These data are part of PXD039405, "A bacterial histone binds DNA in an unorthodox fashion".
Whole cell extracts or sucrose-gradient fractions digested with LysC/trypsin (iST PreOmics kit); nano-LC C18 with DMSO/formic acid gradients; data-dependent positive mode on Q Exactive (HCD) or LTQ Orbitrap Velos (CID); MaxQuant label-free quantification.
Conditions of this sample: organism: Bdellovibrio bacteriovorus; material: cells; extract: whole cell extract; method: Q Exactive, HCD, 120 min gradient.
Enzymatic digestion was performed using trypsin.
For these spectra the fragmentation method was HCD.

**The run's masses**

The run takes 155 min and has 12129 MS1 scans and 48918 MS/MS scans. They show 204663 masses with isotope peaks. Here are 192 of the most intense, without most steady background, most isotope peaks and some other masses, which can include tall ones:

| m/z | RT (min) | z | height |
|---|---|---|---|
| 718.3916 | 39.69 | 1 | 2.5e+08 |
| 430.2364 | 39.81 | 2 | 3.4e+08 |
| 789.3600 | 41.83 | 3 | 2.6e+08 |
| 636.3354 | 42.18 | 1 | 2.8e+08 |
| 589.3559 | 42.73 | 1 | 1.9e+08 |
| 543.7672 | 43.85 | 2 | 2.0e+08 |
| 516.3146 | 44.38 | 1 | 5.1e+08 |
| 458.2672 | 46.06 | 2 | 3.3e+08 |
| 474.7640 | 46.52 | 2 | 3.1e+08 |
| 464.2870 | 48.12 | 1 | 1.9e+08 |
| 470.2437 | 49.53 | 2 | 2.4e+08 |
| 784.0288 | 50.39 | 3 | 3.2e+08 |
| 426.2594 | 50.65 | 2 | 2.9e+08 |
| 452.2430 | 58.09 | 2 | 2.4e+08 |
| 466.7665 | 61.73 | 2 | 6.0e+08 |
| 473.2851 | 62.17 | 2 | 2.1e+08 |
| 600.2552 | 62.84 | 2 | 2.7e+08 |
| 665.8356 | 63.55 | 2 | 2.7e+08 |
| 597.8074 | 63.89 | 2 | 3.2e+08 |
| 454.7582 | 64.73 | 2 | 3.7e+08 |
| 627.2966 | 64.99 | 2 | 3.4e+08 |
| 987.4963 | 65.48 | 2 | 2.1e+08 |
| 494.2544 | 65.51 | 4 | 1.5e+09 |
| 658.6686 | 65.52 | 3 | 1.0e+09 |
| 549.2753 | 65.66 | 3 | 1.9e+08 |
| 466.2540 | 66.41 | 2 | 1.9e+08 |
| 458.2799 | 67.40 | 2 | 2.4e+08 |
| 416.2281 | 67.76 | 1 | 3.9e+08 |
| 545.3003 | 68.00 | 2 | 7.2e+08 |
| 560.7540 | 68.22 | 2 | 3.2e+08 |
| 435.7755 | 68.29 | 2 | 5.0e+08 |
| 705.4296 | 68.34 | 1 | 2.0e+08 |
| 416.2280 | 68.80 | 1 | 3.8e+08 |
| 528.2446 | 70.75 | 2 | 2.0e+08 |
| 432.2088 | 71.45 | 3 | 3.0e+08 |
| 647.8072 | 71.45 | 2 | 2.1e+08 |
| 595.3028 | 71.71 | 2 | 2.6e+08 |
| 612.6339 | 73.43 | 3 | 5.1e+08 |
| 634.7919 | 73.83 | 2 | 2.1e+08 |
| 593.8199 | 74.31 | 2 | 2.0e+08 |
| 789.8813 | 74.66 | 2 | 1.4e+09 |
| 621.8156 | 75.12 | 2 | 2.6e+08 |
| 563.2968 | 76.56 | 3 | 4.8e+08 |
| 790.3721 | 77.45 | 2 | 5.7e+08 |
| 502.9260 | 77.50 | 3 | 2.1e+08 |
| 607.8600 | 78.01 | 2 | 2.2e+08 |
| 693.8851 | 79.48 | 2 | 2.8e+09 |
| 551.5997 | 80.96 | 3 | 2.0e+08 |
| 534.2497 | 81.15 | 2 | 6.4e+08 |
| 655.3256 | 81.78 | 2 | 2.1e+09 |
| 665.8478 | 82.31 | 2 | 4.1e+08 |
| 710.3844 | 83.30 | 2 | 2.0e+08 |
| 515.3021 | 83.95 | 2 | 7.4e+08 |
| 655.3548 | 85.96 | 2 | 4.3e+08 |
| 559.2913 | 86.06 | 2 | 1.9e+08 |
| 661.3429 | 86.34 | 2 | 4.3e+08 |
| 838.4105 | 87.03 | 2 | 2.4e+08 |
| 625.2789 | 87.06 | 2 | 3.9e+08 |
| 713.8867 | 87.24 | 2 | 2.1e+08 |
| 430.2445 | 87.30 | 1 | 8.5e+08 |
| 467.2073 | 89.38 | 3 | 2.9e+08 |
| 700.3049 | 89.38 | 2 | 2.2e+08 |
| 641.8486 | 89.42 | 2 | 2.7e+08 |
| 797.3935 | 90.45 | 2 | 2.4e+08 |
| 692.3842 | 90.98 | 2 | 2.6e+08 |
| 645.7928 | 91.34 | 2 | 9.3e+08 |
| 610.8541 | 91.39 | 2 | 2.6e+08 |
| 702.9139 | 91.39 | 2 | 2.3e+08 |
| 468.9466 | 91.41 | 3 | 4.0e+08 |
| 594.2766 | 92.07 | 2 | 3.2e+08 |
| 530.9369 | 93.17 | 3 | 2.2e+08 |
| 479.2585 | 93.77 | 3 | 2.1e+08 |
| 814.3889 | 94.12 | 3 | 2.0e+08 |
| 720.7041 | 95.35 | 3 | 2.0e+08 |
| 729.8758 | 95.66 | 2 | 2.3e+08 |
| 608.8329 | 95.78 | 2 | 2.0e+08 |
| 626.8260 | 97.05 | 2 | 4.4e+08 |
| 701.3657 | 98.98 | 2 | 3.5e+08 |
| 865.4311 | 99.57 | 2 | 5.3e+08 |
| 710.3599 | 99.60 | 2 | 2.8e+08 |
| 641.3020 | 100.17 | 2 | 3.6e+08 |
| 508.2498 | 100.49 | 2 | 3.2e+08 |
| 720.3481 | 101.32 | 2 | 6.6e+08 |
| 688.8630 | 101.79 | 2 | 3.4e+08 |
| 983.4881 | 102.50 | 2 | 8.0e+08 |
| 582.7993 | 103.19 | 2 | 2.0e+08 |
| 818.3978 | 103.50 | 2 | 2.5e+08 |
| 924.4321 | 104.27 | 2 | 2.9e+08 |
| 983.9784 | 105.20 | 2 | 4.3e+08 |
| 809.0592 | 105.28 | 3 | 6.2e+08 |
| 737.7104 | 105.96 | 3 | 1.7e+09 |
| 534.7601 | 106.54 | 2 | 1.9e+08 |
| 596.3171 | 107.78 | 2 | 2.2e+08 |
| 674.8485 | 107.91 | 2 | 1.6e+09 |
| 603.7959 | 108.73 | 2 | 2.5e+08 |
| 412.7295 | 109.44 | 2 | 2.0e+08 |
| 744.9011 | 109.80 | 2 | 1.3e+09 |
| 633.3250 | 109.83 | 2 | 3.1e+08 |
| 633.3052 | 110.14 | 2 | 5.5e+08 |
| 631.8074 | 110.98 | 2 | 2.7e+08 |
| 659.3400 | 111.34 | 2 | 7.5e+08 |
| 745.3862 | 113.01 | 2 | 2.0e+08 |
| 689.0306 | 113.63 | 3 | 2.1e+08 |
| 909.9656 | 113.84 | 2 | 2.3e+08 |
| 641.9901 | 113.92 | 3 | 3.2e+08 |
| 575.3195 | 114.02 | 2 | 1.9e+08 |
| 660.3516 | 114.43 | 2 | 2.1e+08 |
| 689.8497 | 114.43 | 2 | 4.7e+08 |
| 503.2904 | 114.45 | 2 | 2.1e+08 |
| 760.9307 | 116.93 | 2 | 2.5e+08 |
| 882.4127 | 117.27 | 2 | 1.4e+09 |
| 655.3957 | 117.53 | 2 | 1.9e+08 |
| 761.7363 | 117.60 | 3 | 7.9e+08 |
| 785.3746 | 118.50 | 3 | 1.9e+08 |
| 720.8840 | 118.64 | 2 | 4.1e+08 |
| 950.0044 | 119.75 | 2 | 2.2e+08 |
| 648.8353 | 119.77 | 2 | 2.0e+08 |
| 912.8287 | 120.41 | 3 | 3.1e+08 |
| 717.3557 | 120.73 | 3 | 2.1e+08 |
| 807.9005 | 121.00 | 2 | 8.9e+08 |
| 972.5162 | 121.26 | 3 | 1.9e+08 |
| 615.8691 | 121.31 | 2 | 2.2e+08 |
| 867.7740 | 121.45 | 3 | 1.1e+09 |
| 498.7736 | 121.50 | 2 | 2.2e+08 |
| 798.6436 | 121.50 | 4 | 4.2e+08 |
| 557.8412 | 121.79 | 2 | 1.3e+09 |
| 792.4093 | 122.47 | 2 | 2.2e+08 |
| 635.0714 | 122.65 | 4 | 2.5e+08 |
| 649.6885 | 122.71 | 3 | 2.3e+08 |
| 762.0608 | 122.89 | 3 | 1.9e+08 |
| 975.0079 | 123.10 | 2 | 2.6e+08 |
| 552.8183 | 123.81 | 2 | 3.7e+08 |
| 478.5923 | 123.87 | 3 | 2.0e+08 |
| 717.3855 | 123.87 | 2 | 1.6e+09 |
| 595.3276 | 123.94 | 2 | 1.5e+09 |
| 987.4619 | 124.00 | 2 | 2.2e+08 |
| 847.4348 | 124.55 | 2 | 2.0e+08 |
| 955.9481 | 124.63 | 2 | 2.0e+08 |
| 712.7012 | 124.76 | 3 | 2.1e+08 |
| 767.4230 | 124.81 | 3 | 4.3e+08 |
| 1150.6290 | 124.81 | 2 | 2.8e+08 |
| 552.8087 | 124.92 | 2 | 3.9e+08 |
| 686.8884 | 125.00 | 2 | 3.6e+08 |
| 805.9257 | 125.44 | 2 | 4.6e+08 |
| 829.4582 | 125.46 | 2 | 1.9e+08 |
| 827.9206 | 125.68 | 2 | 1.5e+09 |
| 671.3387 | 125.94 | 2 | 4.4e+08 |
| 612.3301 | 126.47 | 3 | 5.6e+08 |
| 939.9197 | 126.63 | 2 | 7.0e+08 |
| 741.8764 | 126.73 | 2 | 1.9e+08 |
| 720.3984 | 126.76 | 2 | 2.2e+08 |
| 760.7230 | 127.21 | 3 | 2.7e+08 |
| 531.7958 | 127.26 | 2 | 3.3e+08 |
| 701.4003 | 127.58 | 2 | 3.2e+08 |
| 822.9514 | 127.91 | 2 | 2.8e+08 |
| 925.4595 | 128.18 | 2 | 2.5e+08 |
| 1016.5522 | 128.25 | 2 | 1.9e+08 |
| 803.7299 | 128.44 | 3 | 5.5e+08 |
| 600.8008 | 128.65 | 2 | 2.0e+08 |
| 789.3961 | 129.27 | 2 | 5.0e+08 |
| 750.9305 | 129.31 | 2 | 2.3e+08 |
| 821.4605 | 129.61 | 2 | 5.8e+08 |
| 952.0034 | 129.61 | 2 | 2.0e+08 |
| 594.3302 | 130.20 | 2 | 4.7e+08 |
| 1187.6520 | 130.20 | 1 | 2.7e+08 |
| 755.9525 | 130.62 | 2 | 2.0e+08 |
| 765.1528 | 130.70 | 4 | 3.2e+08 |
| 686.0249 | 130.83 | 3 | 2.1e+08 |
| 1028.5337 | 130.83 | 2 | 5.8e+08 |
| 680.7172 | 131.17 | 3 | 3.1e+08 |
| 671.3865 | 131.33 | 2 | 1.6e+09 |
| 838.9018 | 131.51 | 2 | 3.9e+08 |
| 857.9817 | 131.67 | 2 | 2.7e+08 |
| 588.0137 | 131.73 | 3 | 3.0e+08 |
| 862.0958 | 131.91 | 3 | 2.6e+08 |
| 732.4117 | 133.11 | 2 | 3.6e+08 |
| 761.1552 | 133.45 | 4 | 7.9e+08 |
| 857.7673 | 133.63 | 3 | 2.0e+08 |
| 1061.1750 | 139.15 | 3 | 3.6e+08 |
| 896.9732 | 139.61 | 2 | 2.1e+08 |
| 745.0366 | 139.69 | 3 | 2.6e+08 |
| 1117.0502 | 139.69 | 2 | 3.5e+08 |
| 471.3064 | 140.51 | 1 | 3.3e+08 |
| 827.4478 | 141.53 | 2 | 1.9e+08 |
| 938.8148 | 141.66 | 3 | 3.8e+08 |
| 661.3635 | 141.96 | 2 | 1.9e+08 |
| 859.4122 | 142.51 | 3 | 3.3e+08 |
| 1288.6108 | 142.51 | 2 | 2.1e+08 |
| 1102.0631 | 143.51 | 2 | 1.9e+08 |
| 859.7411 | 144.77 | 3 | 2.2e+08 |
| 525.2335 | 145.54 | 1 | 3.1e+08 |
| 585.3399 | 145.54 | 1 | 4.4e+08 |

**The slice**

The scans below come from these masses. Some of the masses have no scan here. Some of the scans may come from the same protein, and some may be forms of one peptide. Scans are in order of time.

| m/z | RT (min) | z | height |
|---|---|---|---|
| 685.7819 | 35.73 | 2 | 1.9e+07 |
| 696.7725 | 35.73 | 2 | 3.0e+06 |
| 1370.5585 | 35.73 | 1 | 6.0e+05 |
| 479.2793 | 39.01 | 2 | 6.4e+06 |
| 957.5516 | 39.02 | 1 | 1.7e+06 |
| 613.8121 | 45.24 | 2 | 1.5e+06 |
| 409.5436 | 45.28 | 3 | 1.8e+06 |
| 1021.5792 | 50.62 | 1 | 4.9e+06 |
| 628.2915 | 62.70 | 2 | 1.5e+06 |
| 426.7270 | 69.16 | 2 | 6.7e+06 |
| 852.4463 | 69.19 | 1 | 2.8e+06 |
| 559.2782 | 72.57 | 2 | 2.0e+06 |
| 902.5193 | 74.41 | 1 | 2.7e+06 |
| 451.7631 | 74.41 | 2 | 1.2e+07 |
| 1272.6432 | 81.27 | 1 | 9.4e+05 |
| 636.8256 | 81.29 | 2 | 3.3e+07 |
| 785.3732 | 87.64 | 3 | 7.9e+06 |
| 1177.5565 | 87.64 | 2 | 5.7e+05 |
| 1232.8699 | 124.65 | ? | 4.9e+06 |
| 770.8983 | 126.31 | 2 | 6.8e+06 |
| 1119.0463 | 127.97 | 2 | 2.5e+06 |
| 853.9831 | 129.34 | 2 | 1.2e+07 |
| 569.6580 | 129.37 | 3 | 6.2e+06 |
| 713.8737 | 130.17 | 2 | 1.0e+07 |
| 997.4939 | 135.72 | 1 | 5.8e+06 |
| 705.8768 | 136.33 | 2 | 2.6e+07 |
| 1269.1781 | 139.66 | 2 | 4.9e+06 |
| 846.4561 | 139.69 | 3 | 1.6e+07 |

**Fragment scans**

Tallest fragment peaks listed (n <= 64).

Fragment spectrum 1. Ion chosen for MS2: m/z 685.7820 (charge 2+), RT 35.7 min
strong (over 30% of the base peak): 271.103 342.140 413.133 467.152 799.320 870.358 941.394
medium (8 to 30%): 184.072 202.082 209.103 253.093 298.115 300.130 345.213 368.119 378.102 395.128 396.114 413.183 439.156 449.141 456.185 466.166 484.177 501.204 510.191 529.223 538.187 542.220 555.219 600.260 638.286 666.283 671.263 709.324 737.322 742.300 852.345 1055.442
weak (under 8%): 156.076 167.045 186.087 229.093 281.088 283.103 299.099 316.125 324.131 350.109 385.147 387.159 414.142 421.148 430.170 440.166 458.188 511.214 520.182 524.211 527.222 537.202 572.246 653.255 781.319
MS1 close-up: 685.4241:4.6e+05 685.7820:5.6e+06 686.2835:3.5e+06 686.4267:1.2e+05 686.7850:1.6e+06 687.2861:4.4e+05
Peak annotations: b3-H2O+ = 184.072 | int NA = 186.087 | b3+ = 202.082 | int AH = 209.103 | int NN = 229.093 | y2-H2O+ = 253.093 | y2+ = 271.103 | b4-H2O+ = 298.115 | b4-NH3+ = 299.099 | int NNA = 300.130 | b4+ = 316.125 | y3-H2O+ = 324.131 | y3+ = 342.140 | int SNNA = 387.159 | b5+ = 430.170 | b6-NH3+ = 484.177 | b6+ = 501.204 | y5-H2O+ = 524.211 | y5+ = 542.220 | b7-NH3+ = 555.219 | b7+ = 572.246 | y6-H2O+ = 653.255 | y6+ = 671.263 | y7+ = 742.300 | y8-H2O+ = 781.319 | y8+ = 799.320 | y9-H2O+ = 852.345 | y9+ = 870.358 | y10+ = 941.394 | y11+ = 1055.442
Candidate peptides: {"GGSNNAAGAEEAAHD": "high"}

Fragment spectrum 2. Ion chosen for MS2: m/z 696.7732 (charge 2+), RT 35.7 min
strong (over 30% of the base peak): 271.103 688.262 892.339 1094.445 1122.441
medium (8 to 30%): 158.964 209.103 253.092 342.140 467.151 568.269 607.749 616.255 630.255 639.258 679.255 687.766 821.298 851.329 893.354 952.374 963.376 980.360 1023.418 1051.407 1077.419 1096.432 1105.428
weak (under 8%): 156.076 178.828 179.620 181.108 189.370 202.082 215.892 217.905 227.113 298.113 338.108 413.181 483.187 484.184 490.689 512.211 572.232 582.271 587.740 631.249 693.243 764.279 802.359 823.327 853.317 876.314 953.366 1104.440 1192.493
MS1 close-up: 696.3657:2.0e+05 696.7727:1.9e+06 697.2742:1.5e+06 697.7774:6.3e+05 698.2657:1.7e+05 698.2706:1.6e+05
Relative to scan 1, the neutral mass is about 21.98 Da heavier. The peaks in common include scan 1's b3+, y2+ and y3+. Shifted by that mass: that scan's y6+ to 693.243, y7+ to 764.279, y8+ to 821.298, y9+ to 892.339, y10+ to 963.376.
Peak annotations: int AH-CO = 181.108 | b3+ = 202.082 | int AH = 209.103 | y2-H2O+ = 253.092 | y2+ = 271.103 | b4-H2O+ = 298.113 | y3+ = 342.140 | y4+ = 413.181 | b14++ = 630.255 | prec-H2O++ = 687.766 | prec-NH3++ = 688.262 | y6+ = 693.243 | y7+ = 764.279 | y8+ = 821.298 | a10+ = 823.327 | b10+ = 851.329 | y9+ = 892.339 | a11+ = 952.374 | y10+ = 963.376 | b11+ = 980.360 | b12+ = 1051.407 | y11+ = 1077.419 | a13+ = 1094.445 | b13-H2O+ = 1104.440 | b13+ = 1122.441
Candidate peptides: {"GGSNNAAGAEEAAHD and a sodium ion in place of a proton (+21.982 Da), position not fixed by the fragments": "fairly high"}

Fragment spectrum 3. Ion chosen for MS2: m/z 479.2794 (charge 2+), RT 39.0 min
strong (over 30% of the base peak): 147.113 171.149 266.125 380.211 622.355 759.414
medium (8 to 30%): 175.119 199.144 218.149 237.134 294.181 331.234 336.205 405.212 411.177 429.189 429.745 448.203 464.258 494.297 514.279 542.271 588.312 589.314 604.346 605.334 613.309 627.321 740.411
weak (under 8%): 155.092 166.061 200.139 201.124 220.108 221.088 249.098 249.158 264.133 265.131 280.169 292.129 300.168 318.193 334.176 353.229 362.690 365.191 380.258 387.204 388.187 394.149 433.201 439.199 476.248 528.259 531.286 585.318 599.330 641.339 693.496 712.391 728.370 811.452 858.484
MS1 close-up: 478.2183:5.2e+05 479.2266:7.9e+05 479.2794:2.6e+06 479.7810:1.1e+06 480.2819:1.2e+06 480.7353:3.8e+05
Peak annotations: y1+ = 147.113 | a2+ = 171.149 | b2+ = 199.144 | y2-H2O+ = 200.139 | y2-NH3+ = 201.124 | y2+ = 218.149 | int VH = 237.134 | int QY-CO = 264.133 | int HQ = 266.125 | int QY = 292.129 | b3-H2O+ = 318.193 | y3+ = 331.234 | b3+ = 336.205 | int VHQ = 365.191 | y6++ = 380.211 | int QYL = 405.212 | int HQY = 429.189 | y7++ = 429.745 | b4+ = 464.258 | int QYLA = 476.248 | y4+ = 494.297 | int VHQY = 528.259 | int HQYL = 542.271 | a5+ = 599.330 | y5-NH3+ = 605.334 | y5+ = 622.355 | b5+ = 627.321 | b6+ = 740.411 | y6+ = 759.414 | b7+ = 811.452 | y7+ = 858.484
Candidate peptides: {"VVHQYLAK": "high"}

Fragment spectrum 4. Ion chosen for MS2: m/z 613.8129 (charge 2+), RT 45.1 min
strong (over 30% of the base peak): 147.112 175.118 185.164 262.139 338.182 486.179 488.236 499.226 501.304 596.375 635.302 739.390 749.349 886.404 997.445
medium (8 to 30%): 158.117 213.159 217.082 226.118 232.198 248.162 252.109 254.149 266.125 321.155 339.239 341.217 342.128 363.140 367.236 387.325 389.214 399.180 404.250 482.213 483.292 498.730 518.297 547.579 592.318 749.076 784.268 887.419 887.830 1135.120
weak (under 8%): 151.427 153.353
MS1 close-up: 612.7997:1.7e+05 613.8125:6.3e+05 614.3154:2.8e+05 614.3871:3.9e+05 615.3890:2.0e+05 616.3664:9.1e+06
Peak annotations: y1+ = 147.112 | a2+ = 185.164 | b2+ = 213.159 | int HN = 252.109 | y2+ = 262.139 | int QH = 266.125 | b3+ = 341.217 | int PED = 342.128 | y4+ = 488.236 | y8-H2O++ = 498.730 | y8-NH3++ = 499.226 | b5+ = 592.318 | y5+ = 635.302 | b6+ = 739.390 | y6+ = 749.349 | y7+ = 886.404
Candidate peptides: {"VIQHNFPEDK": "high"}

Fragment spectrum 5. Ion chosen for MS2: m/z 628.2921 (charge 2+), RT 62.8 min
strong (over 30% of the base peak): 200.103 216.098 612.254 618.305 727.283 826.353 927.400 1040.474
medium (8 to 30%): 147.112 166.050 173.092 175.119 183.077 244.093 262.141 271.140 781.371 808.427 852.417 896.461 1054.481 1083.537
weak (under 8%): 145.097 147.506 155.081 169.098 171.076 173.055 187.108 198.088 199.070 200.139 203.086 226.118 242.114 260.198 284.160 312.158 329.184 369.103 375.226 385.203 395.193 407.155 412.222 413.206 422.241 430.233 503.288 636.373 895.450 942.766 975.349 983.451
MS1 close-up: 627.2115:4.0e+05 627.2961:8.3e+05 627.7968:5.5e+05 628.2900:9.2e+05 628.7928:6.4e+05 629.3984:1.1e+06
Peak annotations: y1+ = 175.119 | b2-H2O+ = 198.088 | b2-NH3+ = 199.070 | b2+ = 216.098 | b3-NH3+ = 312.158 | b3+ = 329.184 | b4-H2O+ = 412.222 | b4-NH3+ = 413.206 | b4+ = 430.233 | y5+ = 612.254 | y6+ = 727.283 | y7+ = 826.353 | y8+ = 927.400 | y9+ = 1040.474
Candidate peptides: {"TNITVDC[Carbamidomethyl]GGYR": "high"}
Likely also present: ATSTSGDTLFQK [z=2] - y1+ = 147.112 | b2+ = 173.092 | y3+ = 422.241 | y5+ = 636.373 | y8+ = 895.450 | y10+ = 1083.537

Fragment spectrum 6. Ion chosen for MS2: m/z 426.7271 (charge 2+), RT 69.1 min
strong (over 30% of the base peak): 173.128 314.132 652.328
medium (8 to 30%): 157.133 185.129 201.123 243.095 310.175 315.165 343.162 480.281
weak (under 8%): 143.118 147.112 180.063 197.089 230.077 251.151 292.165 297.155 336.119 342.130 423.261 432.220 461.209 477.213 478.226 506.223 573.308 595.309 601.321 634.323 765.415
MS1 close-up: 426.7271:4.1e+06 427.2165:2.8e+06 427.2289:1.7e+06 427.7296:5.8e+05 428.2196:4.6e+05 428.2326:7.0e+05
Peak annotations: y1+ = 147.112 | a2+ = 173.128 | b2+ = 201.123 | int GDG = 230.077 | y2-H2O+ = 292.165 | y2+ = 310.175 | int LGDG = 343.162 | y3+ = 423.261 | y4+ = 480.281 | y5+ = 595.309 | y6-H2O+ = 634.323 | y6+ = 652.328 | y7+ = 765.415
Candidate peptides: {"SLGDGLYK": "high"}

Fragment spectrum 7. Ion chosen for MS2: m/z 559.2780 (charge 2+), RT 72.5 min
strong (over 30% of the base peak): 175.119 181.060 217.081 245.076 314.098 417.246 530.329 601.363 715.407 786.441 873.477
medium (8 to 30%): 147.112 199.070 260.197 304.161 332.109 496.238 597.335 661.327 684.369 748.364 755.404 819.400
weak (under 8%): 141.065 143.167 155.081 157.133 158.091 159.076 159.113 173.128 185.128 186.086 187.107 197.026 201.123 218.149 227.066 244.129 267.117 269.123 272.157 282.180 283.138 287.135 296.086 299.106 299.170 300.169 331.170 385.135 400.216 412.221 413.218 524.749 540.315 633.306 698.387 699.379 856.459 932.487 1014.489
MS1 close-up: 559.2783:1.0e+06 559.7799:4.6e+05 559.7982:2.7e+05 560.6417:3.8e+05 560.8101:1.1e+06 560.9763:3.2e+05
Peak annotations: int SA-H2O = 141.065 | int AL-CO = 157.133 | y1-NH3+ = 158.091 | int SA = 159.076 | y1+ = 175.119 | int AL = 185.128 | int AN = 186.086 | a2+ = 217.081 | b2-H2O+ = 227.066 | b2+ = 245.076 | y2-NH3+ = 287.135 | int NAL = 299.170 | y2+ = 304.161 | b3-H2O+ = 314.098 | b3+ = 332.109 | b4-H2O+ = 385.135 | y3-NH3+ = 400.216 | y3+ = 417.246 | y4+ = 530.329 | y5+ = 601.363 | y6-NH3+ = 698.387 | y6+ = 715.407 | y7+ = 786.441 | y8-NH3+ = 856.459 | y8+ = 873.477
Candidate peptides: {"DESANALIER": "high"}

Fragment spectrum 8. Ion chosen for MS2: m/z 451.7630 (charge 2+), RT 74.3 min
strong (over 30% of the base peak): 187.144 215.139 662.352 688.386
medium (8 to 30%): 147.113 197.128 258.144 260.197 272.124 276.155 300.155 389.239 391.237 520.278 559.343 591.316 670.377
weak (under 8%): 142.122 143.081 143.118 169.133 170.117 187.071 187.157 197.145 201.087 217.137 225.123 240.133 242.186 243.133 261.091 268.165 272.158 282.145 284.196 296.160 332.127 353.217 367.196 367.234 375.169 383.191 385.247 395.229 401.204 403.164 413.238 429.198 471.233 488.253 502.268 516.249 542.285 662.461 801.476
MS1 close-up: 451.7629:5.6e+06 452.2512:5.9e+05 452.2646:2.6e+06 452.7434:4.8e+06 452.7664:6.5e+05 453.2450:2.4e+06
Peak annotations: y1+ = 147.113 | int EG = 187.071 | a2+ = 187.144 | b2-H2O+ = 197.128 | b2+ = 215.139 | y2-H2O+ = 258.144 | y2+ = 276.155 | int LEG-H2O = 282.145 | int GII = 284.196 | int LEG = 300.155 | b4-H2O+ = 383.191 | y3+ = 389.239 | b4+ = 401.204 | int LEGI = 413.238 | y5+ = 559.343 | y6-H2O+ = 670.377 | y6+ = 688.386 | y7+ = 801.476
Candidate peptides: {"TLEGIIEK": "high"}
Likely also present: EIAAEMLK [z=2] - b2+ = 243.133 | y2+ = 260.197 | y3+ = 391.237 | y4+ = 520.278 | y5+ = 591.316 | y6+ = 662.352

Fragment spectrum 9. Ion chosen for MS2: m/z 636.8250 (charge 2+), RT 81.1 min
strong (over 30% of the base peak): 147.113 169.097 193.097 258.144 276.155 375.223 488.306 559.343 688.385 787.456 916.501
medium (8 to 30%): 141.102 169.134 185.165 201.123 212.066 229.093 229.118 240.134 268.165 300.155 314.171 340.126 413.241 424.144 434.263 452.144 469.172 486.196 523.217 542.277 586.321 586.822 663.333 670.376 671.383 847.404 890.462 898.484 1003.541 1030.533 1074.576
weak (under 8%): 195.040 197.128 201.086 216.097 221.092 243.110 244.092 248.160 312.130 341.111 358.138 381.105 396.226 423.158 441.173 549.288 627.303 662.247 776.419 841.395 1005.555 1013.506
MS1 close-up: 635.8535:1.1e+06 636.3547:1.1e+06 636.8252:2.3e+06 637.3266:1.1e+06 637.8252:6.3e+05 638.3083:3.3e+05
Peak annotations: y1+ = 147.113 | int EA = 201.086 | int EV-CO = 201.123 | int NE-CO = 216.097 | int NN = 229.093 | int EV = 229.118 | b3+ = 243.110 | int NE = 244.092 | y2-H2O+ = 258.144 | y2+ = 276.155 | int VEA = 300.155 | int EAL = 314.171 | b4-NH3+ = 340.126 | int NNE = 358.138 | y3+ = 375.223 | int VEAL = 413.241 | b5-NH3+ = 469.172 | b5+ = 486.196 | y4+ = 488.306 | y5+ = 559.343 | y6-H2O+ = 670.376 | y6+ = 688.385 | y7+ = 787.456 | y8-H2O+ = 898.484 | y8+ = 916.501 | y9-NH3+ = 1013.506 | y9+ = 1030.533
Candidate peptides: {"GANNEVEALVEK": "high"}
Likely also present: VPAININDSVTK [z=2] - b2+ = 197.128 | y2+ = 248.160 | b3+ = 268.165 | y4+ = 434.263 | y5+ = 549.288 | y6+ = 663.333 | y7+ = 776.419 | y8+ = 890.462 | y9+ = 1003.541 | y10+ = 1074.576

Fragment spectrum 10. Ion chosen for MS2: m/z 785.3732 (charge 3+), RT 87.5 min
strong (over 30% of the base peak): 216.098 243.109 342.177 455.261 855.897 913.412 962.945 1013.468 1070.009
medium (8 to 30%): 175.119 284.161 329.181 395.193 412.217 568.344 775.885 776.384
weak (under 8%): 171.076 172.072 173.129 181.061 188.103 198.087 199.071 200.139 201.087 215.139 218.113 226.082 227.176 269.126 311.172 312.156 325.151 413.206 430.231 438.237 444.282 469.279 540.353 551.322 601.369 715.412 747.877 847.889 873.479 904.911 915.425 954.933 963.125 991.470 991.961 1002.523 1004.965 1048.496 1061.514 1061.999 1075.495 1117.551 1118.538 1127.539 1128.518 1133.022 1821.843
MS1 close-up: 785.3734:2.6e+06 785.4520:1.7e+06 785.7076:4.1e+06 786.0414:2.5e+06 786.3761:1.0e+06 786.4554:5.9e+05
Relative to scan 5, this peptide measures about 1098.53 Da heavier. The peaks in common include scan 5's b2+, b3+, b4+ and y1+.
Peak annotations: y1+ = 175.119 | a2+ = 188.103 | b2-H2O+ = 198.087 | b2-NH3+ = 199.071 | int IT = 215.139 | b2+ = 216.098 | int LI = 227.176 | b3-H2O+ = 311.172 | b3-NH3+ = 312.156 | b3+ = 329.181 | b4-H2O+ = 412.217 | b4-NH3+ = 413.206 | b4+ = 430.231 | y5+ = 601.369 | y6+ = 715.412 | y14++ = 775.885 | y14++ 13C = 776.384 | y15++ = 855.897 | y8+ = 873.479 | y16++ = 913.412 | y17++ = 962.945 | y9+ = 1002.523 | y18-NH3++ = 1004.965 | y18++ = 1013.468 | y19++ = 1070.009 | y10+ = 1117.551
Candidate peptides: {"TNITVDC[Carbamidomethyl]GGYRDESANALIER": "high"}

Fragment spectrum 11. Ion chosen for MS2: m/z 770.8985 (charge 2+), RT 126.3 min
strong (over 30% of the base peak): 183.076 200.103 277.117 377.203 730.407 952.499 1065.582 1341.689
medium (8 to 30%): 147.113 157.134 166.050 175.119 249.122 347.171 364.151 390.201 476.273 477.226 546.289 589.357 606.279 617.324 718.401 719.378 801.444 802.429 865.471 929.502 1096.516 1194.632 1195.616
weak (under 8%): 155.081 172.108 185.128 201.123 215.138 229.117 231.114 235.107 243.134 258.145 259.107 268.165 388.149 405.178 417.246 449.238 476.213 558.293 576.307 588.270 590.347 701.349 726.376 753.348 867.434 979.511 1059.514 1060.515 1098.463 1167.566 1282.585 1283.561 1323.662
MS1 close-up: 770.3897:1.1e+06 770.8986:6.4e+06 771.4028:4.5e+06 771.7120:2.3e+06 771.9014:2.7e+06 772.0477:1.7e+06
Peak annotations: y1+ = 147.113 | a2+ = 172.108 | b2-NH3+ = 183.076 | b2+ = 200.103 | int LS = 201.123 | int EL-CO = 215.138 | int SF = 235.107 | int EL = 243.134 | int FE-CO = 249.122 | y2-H2O+ = 258.145 | int FE-H2O = 259.107 | int FE = 277.117 | b3+ = 347.171 | int SFE = 364.151 | y3+ = 377.203 | int FEL = 390.201 | int QFE = 405.178 | b4+ = 476.213 | y4+ = 476.273 | y5+ = 589.357 | y6+ = 718.401 | y12-H2O++ = 726.376 | y7+ = 865.471 | y8+ = 952.499 | y9+ = 1065.582 | y10+ = 1194.632 | y11+ = 1341.689
Candidate peptides: {"AQFELSFEIVTEK": "high"}

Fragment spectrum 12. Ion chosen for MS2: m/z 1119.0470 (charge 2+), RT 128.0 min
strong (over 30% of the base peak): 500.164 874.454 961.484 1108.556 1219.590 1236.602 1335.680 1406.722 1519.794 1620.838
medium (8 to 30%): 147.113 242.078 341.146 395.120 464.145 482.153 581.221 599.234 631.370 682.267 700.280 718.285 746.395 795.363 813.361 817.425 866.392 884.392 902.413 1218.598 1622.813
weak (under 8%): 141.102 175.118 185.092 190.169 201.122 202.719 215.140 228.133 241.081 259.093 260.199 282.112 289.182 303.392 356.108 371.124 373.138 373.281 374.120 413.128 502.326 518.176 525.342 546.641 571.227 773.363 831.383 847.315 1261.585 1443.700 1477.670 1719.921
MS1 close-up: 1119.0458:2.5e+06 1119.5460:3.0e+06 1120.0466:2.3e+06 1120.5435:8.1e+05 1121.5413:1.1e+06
Peak annotations: y1+ = 147.113 | int VT = 201.122 | int TL = 215.140 | int VQ = 228.133 | b2-H2O+ = 241.081 | b2+ = 259.093 | y2+ = 260.199 | b3-H2O+ = 356.108 | int GADE = 373.138 | y3+ = 373.281 | b3+ = 374.120 | b4-H2O+ = 413.128 | b5-H2O+ = 500.164 | y4+ = 502.326 | b5+ = 518.176 | b6-H2O+ = 599.234 | y5+ = 631.370 | b7-H2O+ = 700.280 | b7+ = 718.285 | y6+ = 746.395 | b8-H2O+ = 813.361 | y7+ = 817.425 | b8+ = 831.383 | y8+ = 874.454 | b9-H2O+ = 884.392 | b9+ = 902.413 | y9+ = 961.484 | y10+ = 1108.556 | y11-H2O+ = 1218.598 | y11-NH3+ = 1219.590 | y11+ = 1236.602 | y12+ = 1335.680 | y13+ = 1406.722 | y14+ = 1519.794 | y15+ = 1620.838 | y16+ = 1719.921
Candidate peptides: {"EEDGSVTLAVQFSGADEEILK": "high"}

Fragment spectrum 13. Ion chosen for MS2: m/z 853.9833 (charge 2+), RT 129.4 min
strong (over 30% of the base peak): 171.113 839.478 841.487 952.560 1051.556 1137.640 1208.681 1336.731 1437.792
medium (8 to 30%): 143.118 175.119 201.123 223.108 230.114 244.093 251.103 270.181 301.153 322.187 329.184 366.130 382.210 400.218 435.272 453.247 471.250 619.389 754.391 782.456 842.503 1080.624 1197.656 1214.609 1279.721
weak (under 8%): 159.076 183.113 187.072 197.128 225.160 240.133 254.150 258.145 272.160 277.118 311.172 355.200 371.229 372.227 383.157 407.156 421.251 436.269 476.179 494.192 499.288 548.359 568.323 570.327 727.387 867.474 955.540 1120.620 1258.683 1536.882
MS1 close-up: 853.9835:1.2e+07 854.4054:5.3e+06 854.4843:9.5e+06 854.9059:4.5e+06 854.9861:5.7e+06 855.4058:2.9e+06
Peak annotations: a2+ = 143.118 | int TG = 159.076 | b2+ = 171.113 | y1+ = 175.119 | int VT-H2O = 183.113 | int VT = 201.123 | int TGA = 230.114 | int VTG-H2O = 240.133 | int AVT-H2O = 254.150 | int VTG = 258.145 | b3+ = 270.181 | int AVT = 272.160 | int TGAA = 301.153 | y2+ = 322.187 | int AVTG = 329.184 | b4+ = 371.229 | y3+ = 435.272 | b6+ = 499.288 | y4+ = 548.359 | b7+ = 570.327 | y5+ = 619.389 | y6+ = 782.456 | y7+ = 839.478 | y8+ = 952.560 | y9+ = 1080.624 | y10-NH3+ = 1120.620 | y10+ = 1137.640 | y11+ = 1208.681 | y12+ = 1279.721 | y13+ = 1336.731 | y14+ = 1437.792
Candidate peptides: {"VAVTGAAGQIGYALLFR": "high"}
Likely also present: SYDQYPSIGEFFVR [z=2] - b2+ = 251.103 | b3+ = 366.130 | b4+ = 494.192 | y4+ = 568.323 | y6+ = 754.391 | y7+ = 867.474 | y9+ = 1051.556

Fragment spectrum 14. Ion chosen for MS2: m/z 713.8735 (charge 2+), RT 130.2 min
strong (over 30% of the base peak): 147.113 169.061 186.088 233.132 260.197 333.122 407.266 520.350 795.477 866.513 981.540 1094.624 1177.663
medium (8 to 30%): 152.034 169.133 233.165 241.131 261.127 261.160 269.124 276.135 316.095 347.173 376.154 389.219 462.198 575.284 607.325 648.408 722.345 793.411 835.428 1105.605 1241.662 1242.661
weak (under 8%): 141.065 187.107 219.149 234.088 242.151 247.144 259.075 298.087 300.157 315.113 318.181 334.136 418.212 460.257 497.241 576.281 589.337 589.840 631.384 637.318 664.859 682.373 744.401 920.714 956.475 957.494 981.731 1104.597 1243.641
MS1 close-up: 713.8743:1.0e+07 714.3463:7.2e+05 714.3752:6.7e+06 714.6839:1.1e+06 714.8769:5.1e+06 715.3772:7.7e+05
Peak annotations: y1+ = 147.113 | b2-NH3+ = 169.061 | b2+ = 186.088 | int M[Oxidation]L-CO = 233.132 | int LF-CO = 233.165 | int QL = 242.151 | y2+ = 260.197 | int M[Oxidation]L = 261.127 | int LF = 261.160 | b3-CH4SO+ = 269.124 | int FQ = 276.135 | int LDA = 300.157 | b3-H2O+ = 315.113 | b3-NH3+ = 316.095 | b3+ = 333.122 | int AFQ = 347.173 | int M[Oxidation]LD = 376.154 | int FQL = 389.219 | y3+ = 407.266 | int AFQL = 460.257 | int DAFQ = 462.198 | y4+ = 520.350 | y5-NH3+ = 631.384 | y5+ = 648.408 | y6+ = 795.477 | y7+ = 866.513 | y8+ = 981.540 | y9+ = 1094.624 | y10-CH4SO+ = 1177.663 | y10+ = 1241.662 | y10+ 13C = 1242.661
Candidate peptides: {"GQM[Oxidation]LDAFQLFLK": "high"}
Likely also present: VFAYYVADPSAYGVVEFDK [z=3] - b2+ = 247.144 | b3+ = 318.181 | y5+ = 637.318 | y7+ = 793.411 | y8+ = 956.475

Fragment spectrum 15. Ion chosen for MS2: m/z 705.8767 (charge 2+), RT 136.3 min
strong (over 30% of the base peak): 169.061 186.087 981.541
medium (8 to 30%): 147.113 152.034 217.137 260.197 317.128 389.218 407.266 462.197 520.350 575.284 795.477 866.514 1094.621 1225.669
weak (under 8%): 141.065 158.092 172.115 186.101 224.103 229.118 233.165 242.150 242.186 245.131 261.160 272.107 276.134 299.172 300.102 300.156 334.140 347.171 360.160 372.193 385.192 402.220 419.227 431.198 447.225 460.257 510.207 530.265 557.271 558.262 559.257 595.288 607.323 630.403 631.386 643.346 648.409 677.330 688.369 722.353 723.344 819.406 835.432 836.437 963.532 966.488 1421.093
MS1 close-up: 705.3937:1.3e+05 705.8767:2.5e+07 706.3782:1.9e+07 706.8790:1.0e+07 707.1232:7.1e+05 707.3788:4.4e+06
Relative to scan 14, this peptide measures about 15.99 Da lighter. Recurring here: that scan's y2+, y3+, y4+, y5+, y6+, y7+, y8+ and y9+. Shifted by that mass: scan 14's b3+ to 317.128, y10+ to 1225.669.
Peak annotations: y1+ = 147.113 | a2+ = 158.092 | b2-NH3+ = 169.061 | b2+ = 186.087 | int ML-CO = 217.137 | int LD = 229.118 | int LF-CO = 233.165 | int QL = 242.150 | y2-H2O+ = 242.186 | int ML = 245.131 | y2+ = 260.197 | int LF = 261.160 | int FQ = 276.134 | b3-NH3+ = 300.102 | int LDA = 300.156 | b3+ = 317.128 | int DAF = 334.140 | int AFQ = 347.171 | int MLD = 360.160 | int FQL = 389.218 | y3+ = 407.266 | int MLDA = 431.198 | int LDAF = 447.225 | int AFQL = 460.257 | int DAFQ = 462.197 | y4+ = 520.350 | y5-NH3+ = 631.386 | y5+ = 648.409 | y6+ = 795.477 | y7+ = 866.514 | y8-H2O+ = 963.532 | y8+ = 981.541 | y9+ = 1094.621 | y10+ = 1225.669
Candidate peptides: {"GQMLDAFQLFLK": "high"}

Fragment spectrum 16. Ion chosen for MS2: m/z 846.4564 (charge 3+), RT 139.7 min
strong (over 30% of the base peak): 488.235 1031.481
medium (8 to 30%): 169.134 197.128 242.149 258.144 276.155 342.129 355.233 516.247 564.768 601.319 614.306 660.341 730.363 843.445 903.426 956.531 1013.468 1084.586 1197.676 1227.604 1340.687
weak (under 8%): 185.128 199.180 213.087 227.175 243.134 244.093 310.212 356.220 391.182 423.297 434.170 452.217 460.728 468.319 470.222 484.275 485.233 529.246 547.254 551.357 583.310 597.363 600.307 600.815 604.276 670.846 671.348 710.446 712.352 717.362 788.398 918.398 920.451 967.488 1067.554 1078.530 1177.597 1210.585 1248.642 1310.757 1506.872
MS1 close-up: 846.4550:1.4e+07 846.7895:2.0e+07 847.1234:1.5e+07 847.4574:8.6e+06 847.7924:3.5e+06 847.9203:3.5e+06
Peak annotations: int PV-CO = 169.134 | b2+ = 185.128 | int PV = 197.128 | int IL-CO = 199.180 | int PD = 213.087 | int IL = 227.175 | int LQ = 242.149 | int LE = 243.134 | int DQ = 244.093 | y2-H2O+ = 258.144 | y2+ = 276.155 | int PVI = 310.212 | int PDE = 342.129 | int ILQ = 355.233 | int LLE = 356.220 | y3+ = 391.182 | int PVIL = 423.297 | int ILQL = 468.319 | y4-H2O+ = 470.222 | int QLLE = 484.275 | y4+ = 488.235 | b6-H2O+ = 529.246 | b6+ = 547.254 | int PVILQ = 551.357 | y5-H2O+ = 583.310 | y5+ = 601.319 | b7+ = 660.341 | y6-H2O+ = 712.352 | b8+ = 717.362 | y6+ = 730.363 | b9+ = 788.398 | y7+ = 843.445 | b10+ = 903.426 | y8+ = 956.531 | b11-CH4SO+ = 967.488 | b11-H2O+ = 1013.468 | b11+ = 1031.481 | y9-NH3+ = 1067.554 | y9+ = 1084.586 | y10+ = 1197.676 | b13-NH3+ = 1210.585 | b13+ = 1227.604 | y11+ = 1310.757 | b14+ = 1340.687 | y13+ = 1506.872
Candidate peptides: {"IASGAM[Oxidation]LGADQPVILQLLEIPDEK": "high"}

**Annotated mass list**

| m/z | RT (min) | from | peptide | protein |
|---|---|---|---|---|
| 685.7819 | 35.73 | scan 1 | GGSNNAAGAEEAAHD | jag |
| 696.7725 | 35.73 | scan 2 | GGSNNAAGAEEAAHD plus a sodium ion in place of a proton (+21.982 Da), site not determined | jag |
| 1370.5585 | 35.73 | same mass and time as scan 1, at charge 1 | GGSNNAAGAEEAAHD | jag |
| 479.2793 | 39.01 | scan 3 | VVHQYLAK | jag |
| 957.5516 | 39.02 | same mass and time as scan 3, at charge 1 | VVHQYLAK | jag |
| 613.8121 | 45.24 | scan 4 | VIQHNFPEDK | jag |
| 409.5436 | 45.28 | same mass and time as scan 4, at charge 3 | VIQHNFPEDK | jag |
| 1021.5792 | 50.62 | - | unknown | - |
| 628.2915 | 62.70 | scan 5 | TNITVDC[Carbamidomethyl]GGYR | jag |
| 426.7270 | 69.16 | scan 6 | SLGDGLYK | jag |
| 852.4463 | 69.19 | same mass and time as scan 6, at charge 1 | SLGDGLYK | jag |
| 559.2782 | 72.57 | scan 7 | DESANALIER | jag |
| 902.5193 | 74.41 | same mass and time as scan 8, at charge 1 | TLEGIIEK | jag |
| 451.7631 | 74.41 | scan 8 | TLEGIIEK | jag |
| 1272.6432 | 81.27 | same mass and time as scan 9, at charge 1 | GANNEVEALVEK | jag |
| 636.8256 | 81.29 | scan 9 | GANNEVEALVEK | jag |
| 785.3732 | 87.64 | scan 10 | TNITVDC[Carbamidomethyl]GGYRDESANALIER | jag |
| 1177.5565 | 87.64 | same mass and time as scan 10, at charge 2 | TNITVDC[Carbamidomethyl]GGYRDESANALIER | jag |
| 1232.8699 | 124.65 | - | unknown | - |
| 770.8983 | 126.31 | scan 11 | AQFELSFEIVTEK | jag |
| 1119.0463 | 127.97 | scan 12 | EEDGSVTLAVQFSGADEEILK | jag |
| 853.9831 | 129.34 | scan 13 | VAVTGAAGQIGYALLFR | mdh |
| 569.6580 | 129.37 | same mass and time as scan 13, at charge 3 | VAVTGAAGQIGYALLFR | mdh |
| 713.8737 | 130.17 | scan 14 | GQM[Oxidation]LDAFQLFLK | jag |
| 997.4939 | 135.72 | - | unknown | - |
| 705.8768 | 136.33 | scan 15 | GQMLDAFQLFLK | jag |
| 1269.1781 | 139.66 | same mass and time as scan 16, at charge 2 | IASGAM[Oxidation]LGADQPVILQLLEIPDEK | mdh |
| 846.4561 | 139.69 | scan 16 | IASGAM[Oxidation]LGADQPVILQLLEIPDEK | mdh |

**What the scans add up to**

- Scans 1, 2, 3, 4, 5, 6, 7, 8, 9, 10, 11, 12, 14 and 15: 12 peptides of Highly similar to B. subtilis Jag protein (jag, Q6MGL4). These scans cover residues 14-67, 71-82, 84-114, 141-148, 156-163 and 172-186 of its 186 residues.
- Scans 13 and 16: 2 peptides of Malate dehydrogenase (mdh, P61973). These scans cover residues 7-47 of its 335 residues.